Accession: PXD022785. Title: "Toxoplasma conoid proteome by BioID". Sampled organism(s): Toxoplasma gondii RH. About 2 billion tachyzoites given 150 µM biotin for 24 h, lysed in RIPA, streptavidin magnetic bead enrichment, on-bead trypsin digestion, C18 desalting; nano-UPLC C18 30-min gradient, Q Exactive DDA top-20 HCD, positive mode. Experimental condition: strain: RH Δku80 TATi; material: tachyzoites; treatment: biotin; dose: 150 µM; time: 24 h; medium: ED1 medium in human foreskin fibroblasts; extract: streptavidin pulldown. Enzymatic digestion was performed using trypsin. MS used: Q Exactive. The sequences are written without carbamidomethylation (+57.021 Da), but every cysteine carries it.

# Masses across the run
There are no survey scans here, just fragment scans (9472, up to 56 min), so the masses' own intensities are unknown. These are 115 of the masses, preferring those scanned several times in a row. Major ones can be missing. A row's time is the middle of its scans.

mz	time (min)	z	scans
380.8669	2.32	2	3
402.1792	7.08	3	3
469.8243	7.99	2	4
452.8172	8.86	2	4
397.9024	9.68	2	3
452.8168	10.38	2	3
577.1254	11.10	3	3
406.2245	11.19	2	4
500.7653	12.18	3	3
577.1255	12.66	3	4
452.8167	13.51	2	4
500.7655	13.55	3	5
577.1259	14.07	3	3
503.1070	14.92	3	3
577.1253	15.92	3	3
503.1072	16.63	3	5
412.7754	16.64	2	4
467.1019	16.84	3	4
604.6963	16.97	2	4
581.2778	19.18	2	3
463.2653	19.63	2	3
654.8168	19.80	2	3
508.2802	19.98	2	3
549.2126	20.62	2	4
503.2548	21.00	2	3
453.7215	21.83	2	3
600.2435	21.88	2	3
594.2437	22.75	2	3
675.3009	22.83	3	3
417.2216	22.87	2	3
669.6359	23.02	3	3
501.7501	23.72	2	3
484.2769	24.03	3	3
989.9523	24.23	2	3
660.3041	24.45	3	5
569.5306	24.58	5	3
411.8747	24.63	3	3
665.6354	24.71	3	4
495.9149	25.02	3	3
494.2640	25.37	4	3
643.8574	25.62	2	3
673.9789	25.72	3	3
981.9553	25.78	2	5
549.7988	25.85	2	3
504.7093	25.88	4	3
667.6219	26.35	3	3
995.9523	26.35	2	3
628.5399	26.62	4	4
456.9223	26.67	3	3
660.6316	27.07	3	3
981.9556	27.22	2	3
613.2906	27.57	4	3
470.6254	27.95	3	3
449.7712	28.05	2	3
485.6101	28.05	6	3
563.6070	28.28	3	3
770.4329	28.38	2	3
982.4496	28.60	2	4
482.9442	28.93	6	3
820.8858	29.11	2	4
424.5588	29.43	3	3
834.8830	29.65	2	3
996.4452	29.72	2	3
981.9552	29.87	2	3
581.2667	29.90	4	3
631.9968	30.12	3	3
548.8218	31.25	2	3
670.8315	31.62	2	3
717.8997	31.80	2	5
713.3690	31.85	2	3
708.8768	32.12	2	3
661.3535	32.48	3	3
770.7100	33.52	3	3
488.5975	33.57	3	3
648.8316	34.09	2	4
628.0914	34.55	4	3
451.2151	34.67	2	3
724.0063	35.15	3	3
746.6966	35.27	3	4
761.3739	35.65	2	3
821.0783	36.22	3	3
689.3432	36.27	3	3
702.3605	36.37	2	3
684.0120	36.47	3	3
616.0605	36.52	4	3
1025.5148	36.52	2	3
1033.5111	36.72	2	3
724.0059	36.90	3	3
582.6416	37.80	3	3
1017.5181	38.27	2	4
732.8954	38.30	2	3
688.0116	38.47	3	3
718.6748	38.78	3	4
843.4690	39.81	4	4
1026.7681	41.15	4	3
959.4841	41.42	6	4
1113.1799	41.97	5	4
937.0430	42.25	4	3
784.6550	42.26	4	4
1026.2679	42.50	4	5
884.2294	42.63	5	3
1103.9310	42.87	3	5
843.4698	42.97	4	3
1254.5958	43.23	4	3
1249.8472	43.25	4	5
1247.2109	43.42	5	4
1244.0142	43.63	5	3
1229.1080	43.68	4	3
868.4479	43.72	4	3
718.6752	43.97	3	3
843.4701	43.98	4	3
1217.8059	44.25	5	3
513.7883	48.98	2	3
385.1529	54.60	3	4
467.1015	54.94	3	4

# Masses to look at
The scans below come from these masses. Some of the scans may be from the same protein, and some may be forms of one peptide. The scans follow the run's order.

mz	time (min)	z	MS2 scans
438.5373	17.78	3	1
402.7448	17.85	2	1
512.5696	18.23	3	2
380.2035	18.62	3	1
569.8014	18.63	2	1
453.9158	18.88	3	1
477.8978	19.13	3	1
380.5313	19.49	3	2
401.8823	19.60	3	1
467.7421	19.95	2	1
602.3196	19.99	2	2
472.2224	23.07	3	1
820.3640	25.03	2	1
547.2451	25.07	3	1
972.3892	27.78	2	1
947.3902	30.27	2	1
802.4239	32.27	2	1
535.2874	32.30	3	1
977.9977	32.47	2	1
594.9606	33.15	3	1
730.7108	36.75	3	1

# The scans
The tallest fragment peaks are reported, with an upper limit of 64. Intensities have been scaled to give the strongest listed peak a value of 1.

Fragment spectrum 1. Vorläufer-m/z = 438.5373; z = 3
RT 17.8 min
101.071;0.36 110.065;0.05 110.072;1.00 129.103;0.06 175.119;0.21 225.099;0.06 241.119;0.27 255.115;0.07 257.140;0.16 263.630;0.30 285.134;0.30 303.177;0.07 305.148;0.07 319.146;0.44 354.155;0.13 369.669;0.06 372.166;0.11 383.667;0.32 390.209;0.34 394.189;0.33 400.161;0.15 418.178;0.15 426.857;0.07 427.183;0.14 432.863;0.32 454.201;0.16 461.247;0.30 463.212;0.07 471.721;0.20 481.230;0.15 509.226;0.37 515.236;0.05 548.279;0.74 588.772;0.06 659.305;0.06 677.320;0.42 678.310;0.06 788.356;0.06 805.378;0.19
Peptide matches:
#1 HFSHQESASGAR | 99%
Annotation: y1 175.119, y3 303.177, y4 390.209, y5 461.247, y6 548.279, y7 677.320, y8 805.378, y9 2+ 471.721, y10 2+ 515.236, y11 2+ 588.772, b2 285.134, b3 372.166, b4 509.226, b4 2+ 255.115, b5 2+ 319.146, b6 2+ 383.667, b7 2+ 427.183, y7-H2O 659.305, y8-NH3 788.356, y8-H2O 2+ 394.189, y9-NH3 2+ 463.212, b3-H2O 354.155, b7-H2O 2+ 418.178, a2 257.140, a4 481.230, parent-NH3 3+ 432.863, int SH 225.099, immonium Q 101.071, immonium H 110.072

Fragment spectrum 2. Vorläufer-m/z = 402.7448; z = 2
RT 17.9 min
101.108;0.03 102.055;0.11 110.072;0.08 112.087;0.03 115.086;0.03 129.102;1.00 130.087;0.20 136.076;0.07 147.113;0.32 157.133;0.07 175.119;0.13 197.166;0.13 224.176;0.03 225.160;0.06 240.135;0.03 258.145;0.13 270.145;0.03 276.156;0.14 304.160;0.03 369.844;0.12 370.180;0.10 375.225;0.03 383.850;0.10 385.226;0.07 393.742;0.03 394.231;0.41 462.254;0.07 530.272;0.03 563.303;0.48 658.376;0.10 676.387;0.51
Peptide matches:
#1 KLTSVEK | 99%
Annotation: y1 147.113, y2 276.156, y3 375.225, y4 462.254, y5 563.303, y6 676.387, b6 658.376, y1-H2O 129.102, y1-NH3 130.087, y2-H2O 258.145, b2-H2O 224.176, b2-NH3 225.160, a1 101.108, parent-H2O 2+ 393.742, parent-NH3 2+ 394.231, immonium E 102.055

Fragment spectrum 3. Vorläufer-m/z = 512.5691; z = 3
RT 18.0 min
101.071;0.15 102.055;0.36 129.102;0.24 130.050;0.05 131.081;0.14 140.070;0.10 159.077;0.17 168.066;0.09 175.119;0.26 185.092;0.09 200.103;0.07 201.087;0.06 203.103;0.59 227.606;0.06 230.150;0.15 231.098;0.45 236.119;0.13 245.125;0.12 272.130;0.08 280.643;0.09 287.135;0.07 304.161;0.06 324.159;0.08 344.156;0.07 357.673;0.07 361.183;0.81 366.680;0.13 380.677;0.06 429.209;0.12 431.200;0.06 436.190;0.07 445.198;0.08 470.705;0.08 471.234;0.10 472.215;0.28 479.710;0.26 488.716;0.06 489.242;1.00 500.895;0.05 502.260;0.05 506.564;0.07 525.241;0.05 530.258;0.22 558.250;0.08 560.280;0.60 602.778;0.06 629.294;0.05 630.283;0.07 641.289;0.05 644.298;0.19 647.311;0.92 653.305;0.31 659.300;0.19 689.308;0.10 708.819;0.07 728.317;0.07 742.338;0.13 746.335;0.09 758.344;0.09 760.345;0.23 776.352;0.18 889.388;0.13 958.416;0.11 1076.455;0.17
Peptide matches:
#1 TETKN(+0.98)GGAESAQGER | 95%
Annotation: y1 175.119, y2 304.161, y3 361.183, y4 489.242, y4 2+ 245.125, y5 560.280, y5 2+ 280.643, y6 647.311, y6 2+ 324.159, y7 776.352, y11 1076.455, y12 2+ 602.778, y13 2+ 653.305, b2 231.098, b7 689.308, b8 760.345, b8 2+ 380.677, b9 889.388, b9 2+ 445.198, b10 2+ 488.716, y2-NH3 287.135, y3-NH3 344.156, y4-H2O 471.234, y4-NH3 472.215, y4-H2O 2+ 236.119, y5-NH3 2+ 272.130, y6-H2O 629.294, y6-NH3 630.283, y7-H2O 758.344, y13-H2O 2+ 644.298, y14-H2O 2+ 708.819, b8-H2O 742.338, b9-H2O 2+ 436.190, b10-H2O 958.416, b10-H2O 2+ 479.710, a2 203.103, parent-H2O 3+ 506.564, int SA-CO 131.081, int SA 159.077, int AQ 200.103, int AE 201.087, int TK 230.150, immonium Q 101.071, immonium E 102.055

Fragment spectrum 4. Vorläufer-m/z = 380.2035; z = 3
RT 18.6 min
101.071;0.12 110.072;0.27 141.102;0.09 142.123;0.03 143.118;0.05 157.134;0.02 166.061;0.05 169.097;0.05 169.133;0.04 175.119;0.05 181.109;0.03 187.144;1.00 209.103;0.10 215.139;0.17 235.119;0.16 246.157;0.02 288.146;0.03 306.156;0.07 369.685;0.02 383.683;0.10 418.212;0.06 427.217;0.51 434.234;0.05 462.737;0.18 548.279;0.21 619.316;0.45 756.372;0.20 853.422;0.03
Peptide matches:
#1 TLAPHANSTAR | 99%
Annotation: y1 175.119, y2 246.157, y4 434.234, y5 548.279, y6 619.316, y7 756.372, y8 853.422, y8 2+ 427.217, y9 2+ 462.737, b2 215.139, y7-H2O 2+ 369.685, y8-H2O 2+ 418.212, a2 187.144, int AP-CO 141.102, int AP 169.097, int HA-CO 181.109, int HA 209.103, int PH 235.119, int APH 306.156, immonium H 110.072

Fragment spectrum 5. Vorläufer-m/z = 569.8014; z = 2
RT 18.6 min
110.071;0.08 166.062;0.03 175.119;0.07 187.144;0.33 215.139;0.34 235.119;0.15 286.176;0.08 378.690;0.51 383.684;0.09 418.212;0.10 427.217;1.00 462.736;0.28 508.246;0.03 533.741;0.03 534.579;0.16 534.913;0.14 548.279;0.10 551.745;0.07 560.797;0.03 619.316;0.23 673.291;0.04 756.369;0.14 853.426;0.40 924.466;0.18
The same neutral mass as scan 4, in a different charge state and at about the same time. Shared peaks include scan 4's b2, y1, y5, y6, y7, y8, y8 2+ and y9 2+.
Peptide matches:
#1 TLAPHANSTAR | 99%
Annotation: y1 175.119, y5 548.279, y6 619.316, y7 756.369, y7 2+ 378.690, y8 853.426, y8 2+ 427.217, y9 924.466, y9 2+ 462.736, b2 215.139, b3 286.176, y8-H2O 2+ 418.212, a2 187.144, parent-H2O 2+ 560.797, int PH 235.119, immonium H 110.071

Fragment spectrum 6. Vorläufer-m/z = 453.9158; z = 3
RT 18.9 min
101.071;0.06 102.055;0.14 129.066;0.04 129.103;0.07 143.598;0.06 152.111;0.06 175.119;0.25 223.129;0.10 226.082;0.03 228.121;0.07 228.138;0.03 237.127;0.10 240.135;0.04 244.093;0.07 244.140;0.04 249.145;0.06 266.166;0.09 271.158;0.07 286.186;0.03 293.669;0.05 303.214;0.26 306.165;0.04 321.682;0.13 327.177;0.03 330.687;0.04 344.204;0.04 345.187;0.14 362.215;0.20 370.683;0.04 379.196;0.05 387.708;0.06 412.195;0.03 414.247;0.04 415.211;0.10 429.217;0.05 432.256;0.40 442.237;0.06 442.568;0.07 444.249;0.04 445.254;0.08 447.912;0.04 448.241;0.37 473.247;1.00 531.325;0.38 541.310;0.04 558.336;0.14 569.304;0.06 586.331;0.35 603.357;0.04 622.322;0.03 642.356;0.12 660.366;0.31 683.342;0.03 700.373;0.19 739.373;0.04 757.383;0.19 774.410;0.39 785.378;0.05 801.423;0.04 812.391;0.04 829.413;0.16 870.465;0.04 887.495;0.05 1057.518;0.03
Peptide matches:
#1 RSTQLNEVEKR | 99%
Annotation: y1 175.119, y2 303.214, y2 2+ 152.111, y3 432.256, y4 531.325, y4 2+ 266.166, y5 660.366, y5 2+ 330.687, y6 774.410, y6 2+ 387.708, y7 887.495, y7 2+ 444.249, b2 244.140, b3 345.187, b4 473.247, b4 2+ 237.127, b5 586.331, b5 2+ 293.669, b6 700.373, b7 829.413, b7 2+ 415.211, b9 1057.518, y2-NH3 286.186, y2-NH3 2+ 143.598, y3-H2O 414.247, y5-H2O 642.356, y5-H2O 2+ 321.682, y6-NH3 757.383, y6-NH3 2+ 379.196, y7-NH3 870.465, b3-H2O 327.177, b4-H2O 2+ 228.121, b5-NH3 569.304, b6-NH3 683.342, b7-NH3 812.391, a4 445.254, a5 558.336, a7 801.423, parent-H2O 3+ 447.912, parent-NH3 3+ 448.241, int NE-H2O 226.082, int NE 244.093, immonium Q 101.071, immonium E 102.055

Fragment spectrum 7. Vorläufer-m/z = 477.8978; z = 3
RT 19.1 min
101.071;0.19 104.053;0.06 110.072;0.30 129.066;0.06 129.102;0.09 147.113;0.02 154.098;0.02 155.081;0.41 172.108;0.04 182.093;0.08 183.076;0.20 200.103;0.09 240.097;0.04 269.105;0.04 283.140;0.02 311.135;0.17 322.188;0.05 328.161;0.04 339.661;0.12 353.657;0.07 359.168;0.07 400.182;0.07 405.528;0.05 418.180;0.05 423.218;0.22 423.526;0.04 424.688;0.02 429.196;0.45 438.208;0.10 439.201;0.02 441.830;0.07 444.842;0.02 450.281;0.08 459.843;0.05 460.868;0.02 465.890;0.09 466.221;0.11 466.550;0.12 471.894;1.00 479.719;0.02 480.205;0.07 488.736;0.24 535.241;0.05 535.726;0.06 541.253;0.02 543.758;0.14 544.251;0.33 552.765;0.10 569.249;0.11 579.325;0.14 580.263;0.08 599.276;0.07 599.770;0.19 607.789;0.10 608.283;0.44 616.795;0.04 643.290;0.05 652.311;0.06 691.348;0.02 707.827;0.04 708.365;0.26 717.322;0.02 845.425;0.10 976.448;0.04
Peptide matches:
#1 QAQQMHEEFRK | 99%
Annotation: y1 147.113, y3 450.281, y4 579.325, y5 708.365, y6 845.425, y6 2+ 423.218, y7 2+ 488.736, y8 2+ 552.765, y9 2+ 616.795, y10 2+ 652.311, b2 200.103, b3 328.161, b10 2+ 643.290, y1-H2O 129.102, y8-H2O 2+ 543.758, y8-NH3 2+ 544.251, y9-H2O 2+ 607.789, y9-NH3 2+ 608.283, b2-H2O 182.093, b2-NH3 183.076, b3-NH3 311.135, b4-H2O 438.208, b5-H2O 569.249, b6-H2O 2+ 353.657, b7-H2O 2+ 418.180, a1 101.071, a2 172.108, parent-H2O 3+ 471.894, int MH 269.105, immonium M 104.053, immonium H 110.072

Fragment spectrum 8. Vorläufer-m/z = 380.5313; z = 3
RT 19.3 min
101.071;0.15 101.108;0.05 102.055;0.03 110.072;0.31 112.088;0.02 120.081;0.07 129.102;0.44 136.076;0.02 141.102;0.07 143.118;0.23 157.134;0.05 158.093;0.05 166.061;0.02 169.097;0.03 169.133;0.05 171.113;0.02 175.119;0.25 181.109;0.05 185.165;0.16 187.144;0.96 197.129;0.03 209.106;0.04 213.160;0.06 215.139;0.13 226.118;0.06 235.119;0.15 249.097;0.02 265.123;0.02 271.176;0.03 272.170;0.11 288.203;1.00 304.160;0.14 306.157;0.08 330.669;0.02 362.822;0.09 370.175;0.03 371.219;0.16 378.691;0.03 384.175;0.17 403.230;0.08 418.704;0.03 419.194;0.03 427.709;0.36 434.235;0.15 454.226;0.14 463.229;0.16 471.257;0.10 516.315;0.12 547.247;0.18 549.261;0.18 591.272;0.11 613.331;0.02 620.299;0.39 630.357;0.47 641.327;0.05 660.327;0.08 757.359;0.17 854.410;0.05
Relative to scan 4, this peptide measures about 0.98 Da heavier. The peaks in common include that scan's b2, y1 and y4. Moved by the same mass, divided by the ion's charge: scan 4's y5 to 549.261, y6 to 620.299, y7 to 757.359, y8 to 854.410, y8 2+ to 427.709.
Peptide matches:
#1 TLAPHAN(+0.98)STAR | 99%
Annotation: y1 175.119, y4 434.235, y5 549.261, y6 620.299, y7 757.359, y8 854.410, y8 2+ 427.709, y9 2+ 463.229, b2 215.139, y1-NH3 158.093, y4-NH3 2+ 209.106, y7-H2O 2+ 370.175, y8-H2O 2+ 418.704, y8-NH3 2+ 419.194, y9-H2O 2+ 454.226, b2-H2O 197.129, a2 187.144, int AP-CO 141.102, int AP 169.097, int PH 235.119, int APH 306.157, immonium H 110.072, immonium R-NH3 112.088

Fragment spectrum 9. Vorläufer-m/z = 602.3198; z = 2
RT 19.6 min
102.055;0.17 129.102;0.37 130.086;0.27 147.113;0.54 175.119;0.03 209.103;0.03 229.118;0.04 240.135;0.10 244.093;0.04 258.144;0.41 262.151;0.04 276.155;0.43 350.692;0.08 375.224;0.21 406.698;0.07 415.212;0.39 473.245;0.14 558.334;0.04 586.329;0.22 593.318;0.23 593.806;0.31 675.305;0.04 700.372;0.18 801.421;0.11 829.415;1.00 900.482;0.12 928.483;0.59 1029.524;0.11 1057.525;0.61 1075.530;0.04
Compared with scan 6, this peptide measures about 156.10 Da lighter. Recurring here: scan 6's b4, b5, b6, b7, b7 2+ and b9. Shifted by that mass: scan 6's y2 to 147.113 (y1 here), y3 to 276.155 (y2 here), y4 to 375.224 (y3 here).
Peptide matches:
#1 RSTQLNEVEK | 99%
Annotation: y1 147.113, y2 276.155, y3 375.224, b4 473.245, b5 586.329, b6 700.372, b6 2+ 350.692, b7 829.415, b7 2+ 415.212, b8 928.483, b9 1057.525, y1-H2O 129.102, y1-NH3 130.086, y2-H2O 258.144, y9-H2O 1029.524, b7-NH3 2+ 406.698, a5 558.334, a7 801.421, a8 900.482, parent-H2O 2+ 593.318, parent-NH3 2+ 593.806, int EV 229.118, int NE 244.093, immonium E 102.055

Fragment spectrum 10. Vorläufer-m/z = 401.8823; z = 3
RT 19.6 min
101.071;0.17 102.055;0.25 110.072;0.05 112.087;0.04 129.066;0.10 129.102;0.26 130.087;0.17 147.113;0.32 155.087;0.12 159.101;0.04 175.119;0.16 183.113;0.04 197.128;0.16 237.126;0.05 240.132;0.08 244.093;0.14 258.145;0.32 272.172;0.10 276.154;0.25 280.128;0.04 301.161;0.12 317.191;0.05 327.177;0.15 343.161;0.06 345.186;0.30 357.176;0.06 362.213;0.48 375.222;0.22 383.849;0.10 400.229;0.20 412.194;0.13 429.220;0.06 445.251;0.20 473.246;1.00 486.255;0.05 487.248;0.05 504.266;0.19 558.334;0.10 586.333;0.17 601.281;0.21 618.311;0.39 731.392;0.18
Same neutral mass as scan 9, at another charge and at about the same time. The peaks in common include scan 9's b4, b5, y1, y2 and y3.
Peptide matches:
#1 RSTQLNEVEK | 99%
Annotation: y1 147.113, y2 276.154, y3 375.222, y4 504.266, y5 618.311, y6 731.392, b3 345.186, b4 473.246, b4 2+ 237.126, b5 586.333, y1-H2O 129.102, y1-NH3 130.087, y2-H2O 258.145, y4-H2O 486.255, y5-NH3 601.281, b3-H2O 327.177, a3 317.191, a4 445.251, a5 558.334, int NE 244.093, int NEV 343.161, int LNE 357.176, immonium Q 101.071, immonium E 102.055, immonium R-NH3 112.087

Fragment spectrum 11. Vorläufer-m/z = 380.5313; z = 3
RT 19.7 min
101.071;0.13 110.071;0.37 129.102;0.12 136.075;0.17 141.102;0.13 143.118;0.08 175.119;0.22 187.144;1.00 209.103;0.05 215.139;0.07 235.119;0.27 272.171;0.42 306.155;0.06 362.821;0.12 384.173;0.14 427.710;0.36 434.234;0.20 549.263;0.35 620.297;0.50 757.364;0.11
Same precursor as scan 8 and at about the same time. Shared peaks include scan 8's b2, y1, y4, y5, y6, y7 and y8 2+.
Peptide matches:
#1 TLAPHAN(+0.98)STAR | 99%
Annotation: y1 175.119, y4 434.234, y5 549.263, y6 620.297, y7 757.364, y8 2+ 427.710, b2 215.139, a2 187.144, int HA 209.103, int PH 235.119, int APH 306.155, immonium H 110.071

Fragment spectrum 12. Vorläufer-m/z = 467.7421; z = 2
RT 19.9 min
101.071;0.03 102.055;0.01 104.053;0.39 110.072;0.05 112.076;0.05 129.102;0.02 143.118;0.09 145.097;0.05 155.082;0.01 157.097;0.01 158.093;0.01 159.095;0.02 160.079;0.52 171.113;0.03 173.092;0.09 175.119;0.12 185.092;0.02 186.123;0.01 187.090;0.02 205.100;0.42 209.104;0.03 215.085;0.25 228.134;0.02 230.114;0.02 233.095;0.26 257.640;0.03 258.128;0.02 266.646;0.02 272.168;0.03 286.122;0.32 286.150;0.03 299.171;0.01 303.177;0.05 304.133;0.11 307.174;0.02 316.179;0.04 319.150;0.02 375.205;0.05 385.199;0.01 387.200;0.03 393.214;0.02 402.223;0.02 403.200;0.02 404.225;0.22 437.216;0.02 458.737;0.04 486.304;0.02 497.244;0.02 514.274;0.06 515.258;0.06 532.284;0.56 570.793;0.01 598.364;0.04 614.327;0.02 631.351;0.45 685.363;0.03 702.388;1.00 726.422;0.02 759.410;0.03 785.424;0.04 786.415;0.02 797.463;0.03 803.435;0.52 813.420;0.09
Peptide matches:
#1 MTAVQTQR | 99%
Annotation: y1 175.119, y2 303.177, y3 404.225, y4 532.284, y4 2+ 266.646, y5 631.351, y5 2+ 316.179, y6 702.388, y7 803.435, y7 2+ 402.223, b2 233.095, b3 304.133, b4 403.200, y1-NH3 158.093, y2-NH3 286.150, y3-NH3 387.200, y4-H2O 514.274, y4-NH3 515.258, y4-H2O 2+ 257.640, y5-NH3 614.327, y5-H2O 2+ 307.174, y6-NH3 685.363, y7-H2O 785.424, y7-NH3 786.415, y7-H2O 2+ 393.214, b2-H2O 215.085, b3-H2O 286.122, a2 205.100, a4 375.205, parent-H2O 2+ 458.737, int AV-CO 143.118, int TA-CO 145.097, int TA-H2O 155.082, int AV 171.113, int TA 173.092, int VQ 228.134, int QT 230.114, int AVQ 299.171, immonium Q 101.071, immonium M 104.053

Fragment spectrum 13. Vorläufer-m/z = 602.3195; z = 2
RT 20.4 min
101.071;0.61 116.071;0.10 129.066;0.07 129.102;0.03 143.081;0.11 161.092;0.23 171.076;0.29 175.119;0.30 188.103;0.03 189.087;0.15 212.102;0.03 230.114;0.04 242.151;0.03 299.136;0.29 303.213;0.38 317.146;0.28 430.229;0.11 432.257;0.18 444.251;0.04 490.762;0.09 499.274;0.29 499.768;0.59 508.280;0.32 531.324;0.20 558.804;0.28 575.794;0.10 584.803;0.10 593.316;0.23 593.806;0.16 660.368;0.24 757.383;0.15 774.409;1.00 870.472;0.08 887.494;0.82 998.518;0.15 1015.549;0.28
Relative to scan 6, the neutral mass is about 156.10 Da lighter. Recurring here: scan 6's y1, y2, y3, y4, y5, y6, y7 and y7 2+. Shifted by that mass: scan 6's b3 to 189.087 (b2 here), b4 to 317.146 (b3 here), b5 to 430.229 (b4 here).
Peptide matches:
#1 STQLNEVEKR | 99%
Annotation: y1 175.119, y2 303.213, y3 432.257, y4 531.324, y5 660.368, y6 774.409, y7 887.494, y7 2+ 444.251, y8 1015.549, y8 2+ 508.280, y9 2+ 558.804, b2 189.087, b3 317.146, b4 430.229, y6-NH3 757.383, y7-NH3 870.472, y8-NH3 998.518, y8-H2O 2+ 499.274, y8-NH3 2+ 499.768, b2-H2O 171.076, b3-H2O 299.136, a2 161.092, parent-H2O 2+ 593.316, parent-NH3 2+ 593.806, int TQ-H2O 212.102, int TQ 230.114, int QL 242.151, immonium Q 101.071

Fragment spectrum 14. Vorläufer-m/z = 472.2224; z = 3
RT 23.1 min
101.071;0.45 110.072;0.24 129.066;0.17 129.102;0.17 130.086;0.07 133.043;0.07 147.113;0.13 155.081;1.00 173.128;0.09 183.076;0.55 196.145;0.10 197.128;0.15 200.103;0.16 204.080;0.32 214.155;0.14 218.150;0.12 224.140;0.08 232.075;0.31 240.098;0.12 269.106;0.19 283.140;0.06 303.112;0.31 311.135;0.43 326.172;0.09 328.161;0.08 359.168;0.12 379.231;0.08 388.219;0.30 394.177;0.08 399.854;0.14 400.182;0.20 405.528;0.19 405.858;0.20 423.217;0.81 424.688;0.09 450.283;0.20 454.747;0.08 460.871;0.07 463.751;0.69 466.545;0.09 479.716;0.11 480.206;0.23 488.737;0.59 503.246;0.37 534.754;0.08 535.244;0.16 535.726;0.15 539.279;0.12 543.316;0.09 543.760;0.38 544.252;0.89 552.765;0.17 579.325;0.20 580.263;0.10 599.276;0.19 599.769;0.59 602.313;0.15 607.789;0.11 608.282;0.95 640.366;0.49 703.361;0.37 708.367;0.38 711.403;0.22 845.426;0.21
Relative to scan 7, this peptide measures about 17.03 Da lighter. Recurring here: that scan's y1, y3, y4, y5, y6, y6 2+, y7 2+ and y8 2+. Shifted by that mass: that scan's b2 to 183.076, b3 to 311.135.
Peptide matches:
#1 (-17.03)-QAQQMHEEFRK | 99%
Annotation: y1 147.113, y3 450.283, y4 579.325, y5 708.367, y6 845.426, y6 2+ 423.217, y7 2+ 488.737, y8 2+ 552.765, b2 183.076, b3 311.135, y1-H2O 129.102, y1-NH3 130.086, y8-H2O 2+ 543.760, y8-NH3 2+ 544.252, y9-H2O 2+ 607.789, y9-NH3 2+ 608.282, a2 155.081, a3 283.140, parent-NH3 3+ 466.545, int AQ 200.103, int MH 269.106, int AQQ 328.161, immonium Q 101.071, immonium H 110.072
Likely co-fragmented peptide: CAAPPLDAK [z=2] - y2 218.150, b2 232.075, b3 303.112, y5 543.316, y6 640.366, y7 711.403

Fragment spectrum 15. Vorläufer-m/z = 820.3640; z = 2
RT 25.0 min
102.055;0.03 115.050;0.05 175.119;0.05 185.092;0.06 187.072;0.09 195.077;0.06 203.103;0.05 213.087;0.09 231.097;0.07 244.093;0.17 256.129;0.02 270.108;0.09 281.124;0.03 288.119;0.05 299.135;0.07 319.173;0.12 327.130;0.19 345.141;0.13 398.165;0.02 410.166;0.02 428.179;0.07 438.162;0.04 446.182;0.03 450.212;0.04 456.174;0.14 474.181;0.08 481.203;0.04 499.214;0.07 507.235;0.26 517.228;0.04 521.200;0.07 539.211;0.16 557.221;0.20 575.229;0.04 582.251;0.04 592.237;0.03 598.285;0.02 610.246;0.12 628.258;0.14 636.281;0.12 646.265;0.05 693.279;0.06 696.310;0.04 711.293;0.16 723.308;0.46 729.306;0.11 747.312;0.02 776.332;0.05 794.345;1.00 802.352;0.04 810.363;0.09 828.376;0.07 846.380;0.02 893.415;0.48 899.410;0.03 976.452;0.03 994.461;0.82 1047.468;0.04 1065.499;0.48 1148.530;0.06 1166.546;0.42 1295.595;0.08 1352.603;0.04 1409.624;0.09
Peptide matches:
#1 ETGGETATVASEGMGSR | 99%
Annotation: y1 175.119, y3 319.173, y4 450.212, y5 507.235, y6 636.281, y7 723.308, y8 794.345, y9 893.415, y10 994.461, y11 1065.499, y12 1166.546, y13 1295.595, y14 1352.603, y15 1409.624, b2 231.097, b3 288.119, b4 345.141, b5 474.181, b6 575.229, b7 646.265, b8 747.312, b9 846.380, y8-H2O 776.332, y10-H2O 976.452, y12-H2O 1148.530, y15-H2O 2+ 696.310, b2-H2O 213.087, b3-H2O 270.108, b4-H2O 327.130, b5-H2O 456.174, b6-H2O 557.221, b7-H2O 628.258, b8-H2O 729.306, b9-H2O 828.376, b10-H2O 899.410, a1 102.055, a2 203.103, int GG 115.050, int GE 187.072, int GGE 244.093

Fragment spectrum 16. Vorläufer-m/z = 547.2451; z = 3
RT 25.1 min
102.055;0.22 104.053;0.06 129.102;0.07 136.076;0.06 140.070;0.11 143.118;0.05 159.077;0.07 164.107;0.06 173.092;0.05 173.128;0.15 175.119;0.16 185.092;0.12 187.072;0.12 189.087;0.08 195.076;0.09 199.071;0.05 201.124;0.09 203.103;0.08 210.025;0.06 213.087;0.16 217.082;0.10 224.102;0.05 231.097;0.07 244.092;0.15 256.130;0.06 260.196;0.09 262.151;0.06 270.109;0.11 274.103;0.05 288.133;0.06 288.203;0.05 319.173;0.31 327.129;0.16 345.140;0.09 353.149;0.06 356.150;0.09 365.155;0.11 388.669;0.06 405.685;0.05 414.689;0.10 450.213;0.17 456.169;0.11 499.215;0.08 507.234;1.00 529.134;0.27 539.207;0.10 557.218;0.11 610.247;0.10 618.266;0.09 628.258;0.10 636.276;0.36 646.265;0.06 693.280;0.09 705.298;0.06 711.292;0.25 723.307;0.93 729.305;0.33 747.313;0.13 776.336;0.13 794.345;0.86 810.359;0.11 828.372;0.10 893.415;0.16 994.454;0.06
The same neutral mass as scan 15, in a different charge state and at about the same time. Shared peaks include that scan's y3, y4, y5, y6, y7, y8, y9 and y10.
Peptide matches:
#1 ETGGETATVASEGMGSR | 99%
Annotation: y1 175.119, y2 262.151, y3 319.173, y4 450.213, y5 507.234, y6 636.276, y7 723.307, y8 794.345, y9 893.415, y10 994.454, b2 231.097, b4 345.140, b7 646.265, b8 747.313, y6-H2O 618.266, y7-H2O 705.298, y7-H2O 2+ 353.149, y8-H2O 776.336, y8-H2O 2+ 388.669, b2-H2O 213.087, b3-H2O 270.109, b4-H2O 327.129, b5-H2O 456.169, b6-H2O 557.218, b7-H2O 628.258, b8-H2O 729.305, b9-H2O 828.372, a1 102.055, a2 203.103, int TG 159.077, int TA 173.092, int TV-CO 173.128, int GE 187.072, int SE-CO 189.087, int SE-H2O 199.071, int TV 201.124, int SE 217.082, int GGE 244.092, int SEG 274.103, immonium M 104.053

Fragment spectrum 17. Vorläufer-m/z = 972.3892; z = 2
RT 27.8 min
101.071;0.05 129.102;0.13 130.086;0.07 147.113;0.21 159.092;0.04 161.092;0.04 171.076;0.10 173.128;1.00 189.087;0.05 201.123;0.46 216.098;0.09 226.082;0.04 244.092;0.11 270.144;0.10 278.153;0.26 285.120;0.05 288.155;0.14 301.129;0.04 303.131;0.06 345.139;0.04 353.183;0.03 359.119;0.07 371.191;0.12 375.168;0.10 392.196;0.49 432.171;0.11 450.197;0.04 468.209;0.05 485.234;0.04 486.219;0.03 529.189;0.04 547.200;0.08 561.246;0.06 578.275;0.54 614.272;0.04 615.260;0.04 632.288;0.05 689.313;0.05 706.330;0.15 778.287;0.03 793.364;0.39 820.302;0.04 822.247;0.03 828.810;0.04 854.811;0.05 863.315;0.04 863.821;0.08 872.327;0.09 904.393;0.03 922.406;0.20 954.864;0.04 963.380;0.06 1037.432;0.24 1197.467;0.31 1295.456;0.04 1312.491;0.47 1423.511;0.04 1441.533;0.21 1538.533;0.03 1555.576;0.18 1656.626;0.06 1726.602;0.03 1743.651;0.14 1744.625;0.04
Peptide matches:
#1 TVSTNEDCDESQWNMK | 99%
Annotation: y1 147.113, y2 278.153, y3 392.196, y4 578.275, y5 706.330, y6 793.364, y7 922.406, y8 1037.432, y9 1197.467, y10 1312.491, y11 1441.533, y12 1555.576, y12 2+ 778.287, y13 1656.626, y13 2+ 828.810, y14 1743.651, y14 2+ 872.327, b2 201.123, b3 288.155, b6 632.288, y1-H2O 129.102, y1-NH3 130.086, y3-NH3 375.168, y4-NH3 561.246, y5-NH3 689.313, y7-H2O 904.393, y10-NH3 1295.456, y11-H2O 1423.511, y13-NH3 2+ 820.302, y14-NH3 2+ 863.821, b3-H2O 270.144, b4-H2O 371.191, b5-H2O 485.234, b5-NH3 486.219, b6-H2O 614.272, b6-NH3 615.260, a2 173.128, parent-H2O 2+ 963.380, int ST-CO 161.092, int ST-H2O 171.076, int ST 189.087, int TN 216.098, int NE-H2O 226.082, int NE 244.092, int STN-H2O 285.120, int WN 301.129, int STN 303.131, int TNE 345.139, int NED 359.119, int WNM 432.171, immonium Q 101.071, immonium W 159.092

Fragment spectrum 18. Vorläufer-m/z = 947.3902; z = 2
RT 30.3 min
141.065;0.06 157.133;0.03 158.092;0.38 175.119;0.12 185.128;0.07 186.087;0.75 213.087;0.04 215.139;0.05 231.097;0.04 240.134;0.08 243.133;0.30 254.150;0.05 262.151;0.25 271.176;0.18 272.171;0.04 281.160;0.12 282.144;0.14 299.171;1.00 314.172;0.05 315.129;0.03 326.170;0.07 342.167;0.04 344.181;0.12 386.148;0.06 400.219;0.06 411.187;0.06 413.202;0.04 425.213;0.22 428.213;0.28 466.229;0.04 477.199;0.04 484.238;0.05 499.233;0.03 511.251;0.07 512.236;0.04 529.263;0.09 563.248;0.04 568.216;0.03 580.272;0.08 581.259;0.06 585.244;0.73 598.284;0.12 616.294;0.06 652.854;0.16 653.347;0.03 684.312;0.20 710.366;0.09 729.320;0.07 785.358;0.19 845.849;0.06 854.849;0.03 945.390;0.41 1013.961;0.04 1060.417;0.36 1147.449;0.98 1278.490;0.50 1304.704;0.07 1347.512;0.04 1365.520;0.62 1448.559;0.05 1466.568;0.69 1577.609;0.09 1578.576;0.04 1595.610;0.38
Peptide matches:
#1 NALETSMSDCTVCYSR | 99%
Annotation: y1 175.119, y2 262.151, y3 425.213, y4 585.244, y5 684.312, y6 785.358, y7 945.390, y8 1060.417, y9 1147.449, y10 1278.490, y11 1365.520, y12 1466.568, y13 1595.610, y14 2+ 854.849, b2 186.087, b3 299.171, b4 428.213, b5 529.263, b6 616.294, y4-NH3 568.216, y11-H2O 1347.512, y12-H2O 1448.559, y13-H2O 1577.609, y13-NH3 1578.576, y14-H2O 2+ 845.849, b3-H2O 281.160, b3-NH3 282.144, b4-NH3 411.187, b5-H2O 511.251, b5-NH3 512.236, b6-H2O 598.284, b7-H2O 729.320, a2 158.092, a3 271.176, a4 400.219, int AL-CO 157.133, int AL 185.128, int ET-H2O 213.087, int LE-CO 215.139, int ET 231.097, int LE 243.133, int ALE 314.172, int LET-H2O 326.170, int LET 344.181

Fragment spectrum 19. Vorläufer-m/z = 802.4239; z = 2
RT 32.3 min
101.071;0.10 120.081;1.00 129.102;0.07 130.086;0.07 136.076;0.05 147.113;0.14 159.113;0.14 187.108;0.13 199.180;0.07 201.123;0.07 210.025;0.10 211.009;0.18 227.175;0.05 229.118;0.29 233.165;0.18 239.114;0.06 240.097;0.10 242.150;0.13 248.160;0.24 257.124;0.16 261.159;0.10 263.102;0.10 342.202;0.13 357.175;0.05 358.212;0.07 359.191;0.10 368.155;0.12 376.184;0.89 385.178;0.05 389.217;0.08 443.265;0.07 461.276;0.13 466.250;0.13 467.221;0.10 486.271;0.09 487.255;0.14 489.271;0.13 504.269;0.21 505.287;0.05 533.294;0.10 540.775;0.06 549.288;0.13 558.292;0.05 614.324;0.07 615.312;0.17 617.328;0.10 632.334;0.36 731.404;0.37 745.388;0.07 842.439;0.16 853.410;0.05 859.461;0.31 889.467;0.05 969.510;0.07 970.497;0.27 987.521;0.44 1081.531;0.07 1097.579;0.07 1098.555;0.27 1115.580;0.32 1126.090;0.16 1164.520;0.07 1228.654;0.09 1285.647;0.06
Peptide matches:
#1 LDFLQQQVQQQTK | 99%
Annotation: y1 147.113, y2 248.160, y5 632.334, y6 731.404, y7 859.461, y8 987.521, y9 1115.580, y9 2+ 558.292, b2 229.118, b3 376.184, b4 489.271, b5 617.328, b6 745.388, y1-H2O 129.102, y1-NH3 130.086, y3-H2O 358.212, y3-NH3 359.191, y4-H2O 486.271, y4-NH3 487.255, y5-H2O 614.324, y5-NH3 615.312, y7-NH3 842.439, y8-H2O 969.510, y8-NH3 970.497, y9-NH3 1098.555, y9-H2O 2+ 549.288, a2 201.123, a4 461.276, int FL-CO 233.165, int LQ 242.150, int QQ 257.124, int FL 261.159, int DF 263.102, int FLQ 389.217, immonium Q 101.071, immonium F 120.081

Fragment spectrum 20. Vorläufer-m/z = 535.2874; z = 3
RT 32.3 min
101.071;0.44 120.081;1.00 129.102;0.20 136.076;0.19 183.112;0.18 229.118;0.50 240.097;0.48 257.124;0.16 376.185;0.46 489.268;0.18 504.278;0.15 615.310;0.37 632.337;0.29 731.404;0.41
Same neutral mass as scan 19, at another charge and at about the same time. Recurring here: scan 19's b2, b3, b4, y5 and y6.
Peptide matches:
#1 LDFLQQQVQQQTK | 99%
Annotation: y4 504.278, y5 632.337, y6 731.404, b2 229.118, b3 376.185, b4 489.268, y1-H2O 129.102, y5-NH3 615.310, int QQ 257.124, immonium Q 101.071, immonium F 120.081

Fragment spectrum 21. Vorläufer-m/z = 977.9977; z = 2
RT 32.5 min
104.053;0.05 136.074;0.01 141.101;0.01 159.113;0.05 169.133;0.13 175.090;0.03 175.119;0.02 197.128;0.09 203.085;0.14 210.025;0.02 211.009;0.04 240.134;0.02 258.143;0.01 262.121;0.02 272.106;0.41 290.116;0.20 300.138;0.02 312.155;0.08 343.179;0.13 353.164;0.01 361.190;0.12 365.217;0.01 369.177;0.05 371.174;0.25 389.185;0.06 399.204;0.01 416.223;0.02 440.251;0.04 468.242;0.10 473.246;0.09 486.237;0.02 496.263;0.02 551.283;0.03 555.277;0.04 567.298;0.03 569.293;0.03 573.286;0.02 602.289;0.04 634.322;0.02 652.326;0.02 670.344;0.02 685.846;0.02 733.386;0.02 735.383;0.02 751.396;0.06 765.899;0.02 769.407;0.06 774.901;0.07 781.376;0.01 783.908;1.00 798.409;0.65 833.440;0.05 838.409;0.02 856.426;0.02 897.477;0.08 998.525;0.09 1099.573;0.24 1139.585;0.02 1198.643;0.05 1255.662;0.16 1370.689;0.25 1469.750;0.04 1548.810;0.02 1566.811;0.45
Peptide matches:
#1 MASVPVN(+0.98)GVTTVPVEGGPSR | 99%
Annotation: y1 175.119, y4 416.223, y5 473.246, y6 602.289, y8 798.409, y9 897.477, y10 998.525, y11 1099.573, y12 1198.643, y13 1255.662, y14 1370.689, y14 2+ 685.846, y15 1469.750, y15 2+ 735.383, y16 1566.811, y16 2+ 783.908, y17 2+ 833.440, b2 203.085, b3 290.116, b4 389.185, b5 486.237, b9 856.426, y8-NH3 781.376, y16-H2O 1548.810, y16-H2O 2+ 774.901, b3-H2O 272.106, b4-H2O 371.174, b6-H2O 567.298, b9-H2O 838.409, b12-H2O 1139.585, a2 175.090, a3 262.121, a4 361.190, int VP-CO 169.133, int VP 197.128, int ASV-H2O 240.134, int ASV 258.143, int PVN(+0.98) 312.155, int PVN(+0.98)G 369.177, int PVN(+0.98)GV 468.242, int PVN(+0.98)GVT 569.293, immonium M 104.053

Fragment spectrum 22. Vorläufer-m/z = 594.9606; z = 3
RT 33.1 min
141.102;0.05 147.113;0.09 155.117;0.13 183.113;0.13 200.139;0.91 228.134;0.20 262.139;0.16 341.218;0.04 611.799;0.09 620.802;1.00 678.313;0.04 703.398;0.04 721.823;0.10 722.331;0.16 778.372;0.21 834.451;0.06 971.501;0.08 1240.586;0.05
Peptide matches:
#1 NILSDPGDHMLNTLDK | 99%
Annotation: y1 147.113, y2 262.139, y6 703.398, y8 971.501, y11 1240.586, y11 2+ 620.802, y12 2+ 678.313, y13 2+ 721.823, y14 2+ 778.372, b2 228.134, b3 341.218, y11-H2O 2+ 611.799, a2 200.139, y13 2+ iso1 722.331

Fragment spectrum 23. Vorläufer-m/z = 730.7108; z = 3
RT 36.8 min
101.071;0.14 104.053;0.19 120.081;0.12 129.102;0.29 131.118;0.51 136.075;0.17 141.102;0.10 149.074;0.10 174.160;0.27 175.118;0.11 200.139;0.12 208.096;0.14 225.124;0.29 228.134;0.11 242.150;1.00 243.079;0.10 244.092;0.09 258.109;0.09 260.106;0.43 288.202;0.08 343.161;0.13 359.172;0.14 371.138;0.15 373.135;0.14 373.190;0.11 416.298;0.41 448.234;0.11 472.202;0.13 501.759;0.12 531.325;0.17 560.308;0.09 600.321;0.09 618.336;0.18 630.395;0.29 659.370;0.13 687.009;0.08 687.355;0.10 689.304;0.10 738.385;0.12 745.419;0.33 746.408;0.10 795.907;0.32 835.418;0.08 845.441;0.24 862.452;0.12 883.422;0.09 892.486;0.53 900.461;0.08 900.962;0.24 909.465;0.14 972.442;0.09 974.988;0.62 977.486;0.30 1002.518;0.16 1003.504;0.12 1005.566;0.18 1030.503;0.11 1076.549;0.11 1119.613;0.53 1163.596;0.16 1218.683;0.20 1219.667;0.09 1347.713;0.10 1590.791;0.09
Peptide matches:
#1 IQMQVDQEVNLFDVDLRK | 99%
Annotation: y3 416.298, y4 531.325, y5 630.395, y6 745.419, y7 892.486, y8 1005.566, y9 1119.613, y9 2+ 560.308, y10 1218.683, y11 1347.713, y12 2+ 738.385, y13 1590.791, y13 2+ 795.907, y14 2+ 845.441, y15 2+ 909.465, y16 2+ 974.988, b2 242.150, b3 373.190, b5 600.321, b8 972.442, y1-H2O 129.102, y3-NH3 2+ 200.139, y15-H2O 2+ 900.461, y15-NH3 2+ 900.962, y17-NH3 2+ 1030.503, b2-NH3 225.124, int QV 228.134, int DQ 244.092, int QE 258.109, int QM 260.106, int QVD 343.161, int MQV 359.172, int DQE 373.135, int VDQE 472.202, immonium Q 101.071, immonium M 104.053, immonium F 120.081

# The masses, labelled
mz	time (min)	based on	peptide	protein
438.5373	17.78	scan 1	HFSHQESASGAR	Uncharacterized protein (A0A7J6JX58)
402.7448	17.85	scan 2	KLTSVEK	Uncharacterized protein (A0A7J6JX58)
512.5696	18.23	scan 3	TETKN(+0.98)GGAESAQGER	Uncharacterized protein (A0A7J6JX58)
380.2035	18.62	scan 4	TLAPHANSTAR	Uncharacterized protein (A0A7J6JX58)
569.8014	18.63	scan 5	TLAPHANSTAR	Uncharacterized protein (A0A7J6JX58)
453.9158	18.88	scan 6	RSTQLNEVEKR	Uncharacterized protein (A0A7J6JX58)
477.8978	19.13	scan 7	QAQQMHEEFRK	Uncharacterized protein (A0A7J6JX58)
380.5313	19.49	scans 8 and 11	TLAPHAN(+0.98)STAR	Uncharacterized protein (A0A7J6JX58)
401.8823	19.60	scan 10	RSTQLNEVEK	Uncharacterized protein (A0A7J6JX58)
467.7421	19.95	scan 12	MTAVQTQR	Uncharacterized protein (A0A7J6JX58)
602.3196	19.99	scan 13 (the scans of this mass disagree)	STQLNEVEKR	Uncharacterized protein (A0A7J6JX58)
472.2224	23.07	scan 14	(-17.03)-QAQQMHEEFRK	Uncharacterized protein (A0A7J6JX58)
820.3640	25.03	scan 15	ETGGETATVASEGMGSR	Uncharacterized protein (A0A7J6JX58)
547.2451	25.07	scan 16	ETGGETATVASEGMGSR	Uncharacterized protein (A0A7J6JX58)
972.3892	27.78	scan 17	TVSTNEDCDESQWNMK	Uncharacterized protein (A0A7J6JX58)
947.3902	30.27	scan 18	NALETSMSDCTVCYSR	Uncharacterized protein (A0A7J6JX58)
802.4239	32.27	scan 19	LDFLQQQVQQQTK	Uncharacterized protein (A0A7J6JX58)
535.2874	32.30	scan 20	LDFLQQQVQQQTK	Uncharacterized protein (A0A7J6JX58)
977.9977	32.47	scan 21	MASVPVN(+0.98)GVTTVPVEGGPSR	Uncharacterized protein (A0A7J6JX58)
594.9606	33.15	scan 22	NILSDPGDHMLNTLDK	Uncharacterized protein (A0A7J6JX58)
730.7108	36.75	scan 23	IQMQVDQEVNLFDVDLRK	Uncharacterized protein (A0A7J6JX58)

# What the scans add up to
- Scans 1, 2, 3, 4, 5, 6, 7, 8, 9, 10, 11, 12, 13, 14, 15, 16, 17, 18, 19, 20, 21, 22 and 23: 16 peptides of Uncharacterized protein (TGRH88_050710, A0A7J6JX58). These scans cover residues 3144-3163, 3173-3216, 3219-3229, 3261-3292, 3300-3312, 3329-3355, 3386-3393, 3459-3469 and 3474-3497 of its 4497 residues.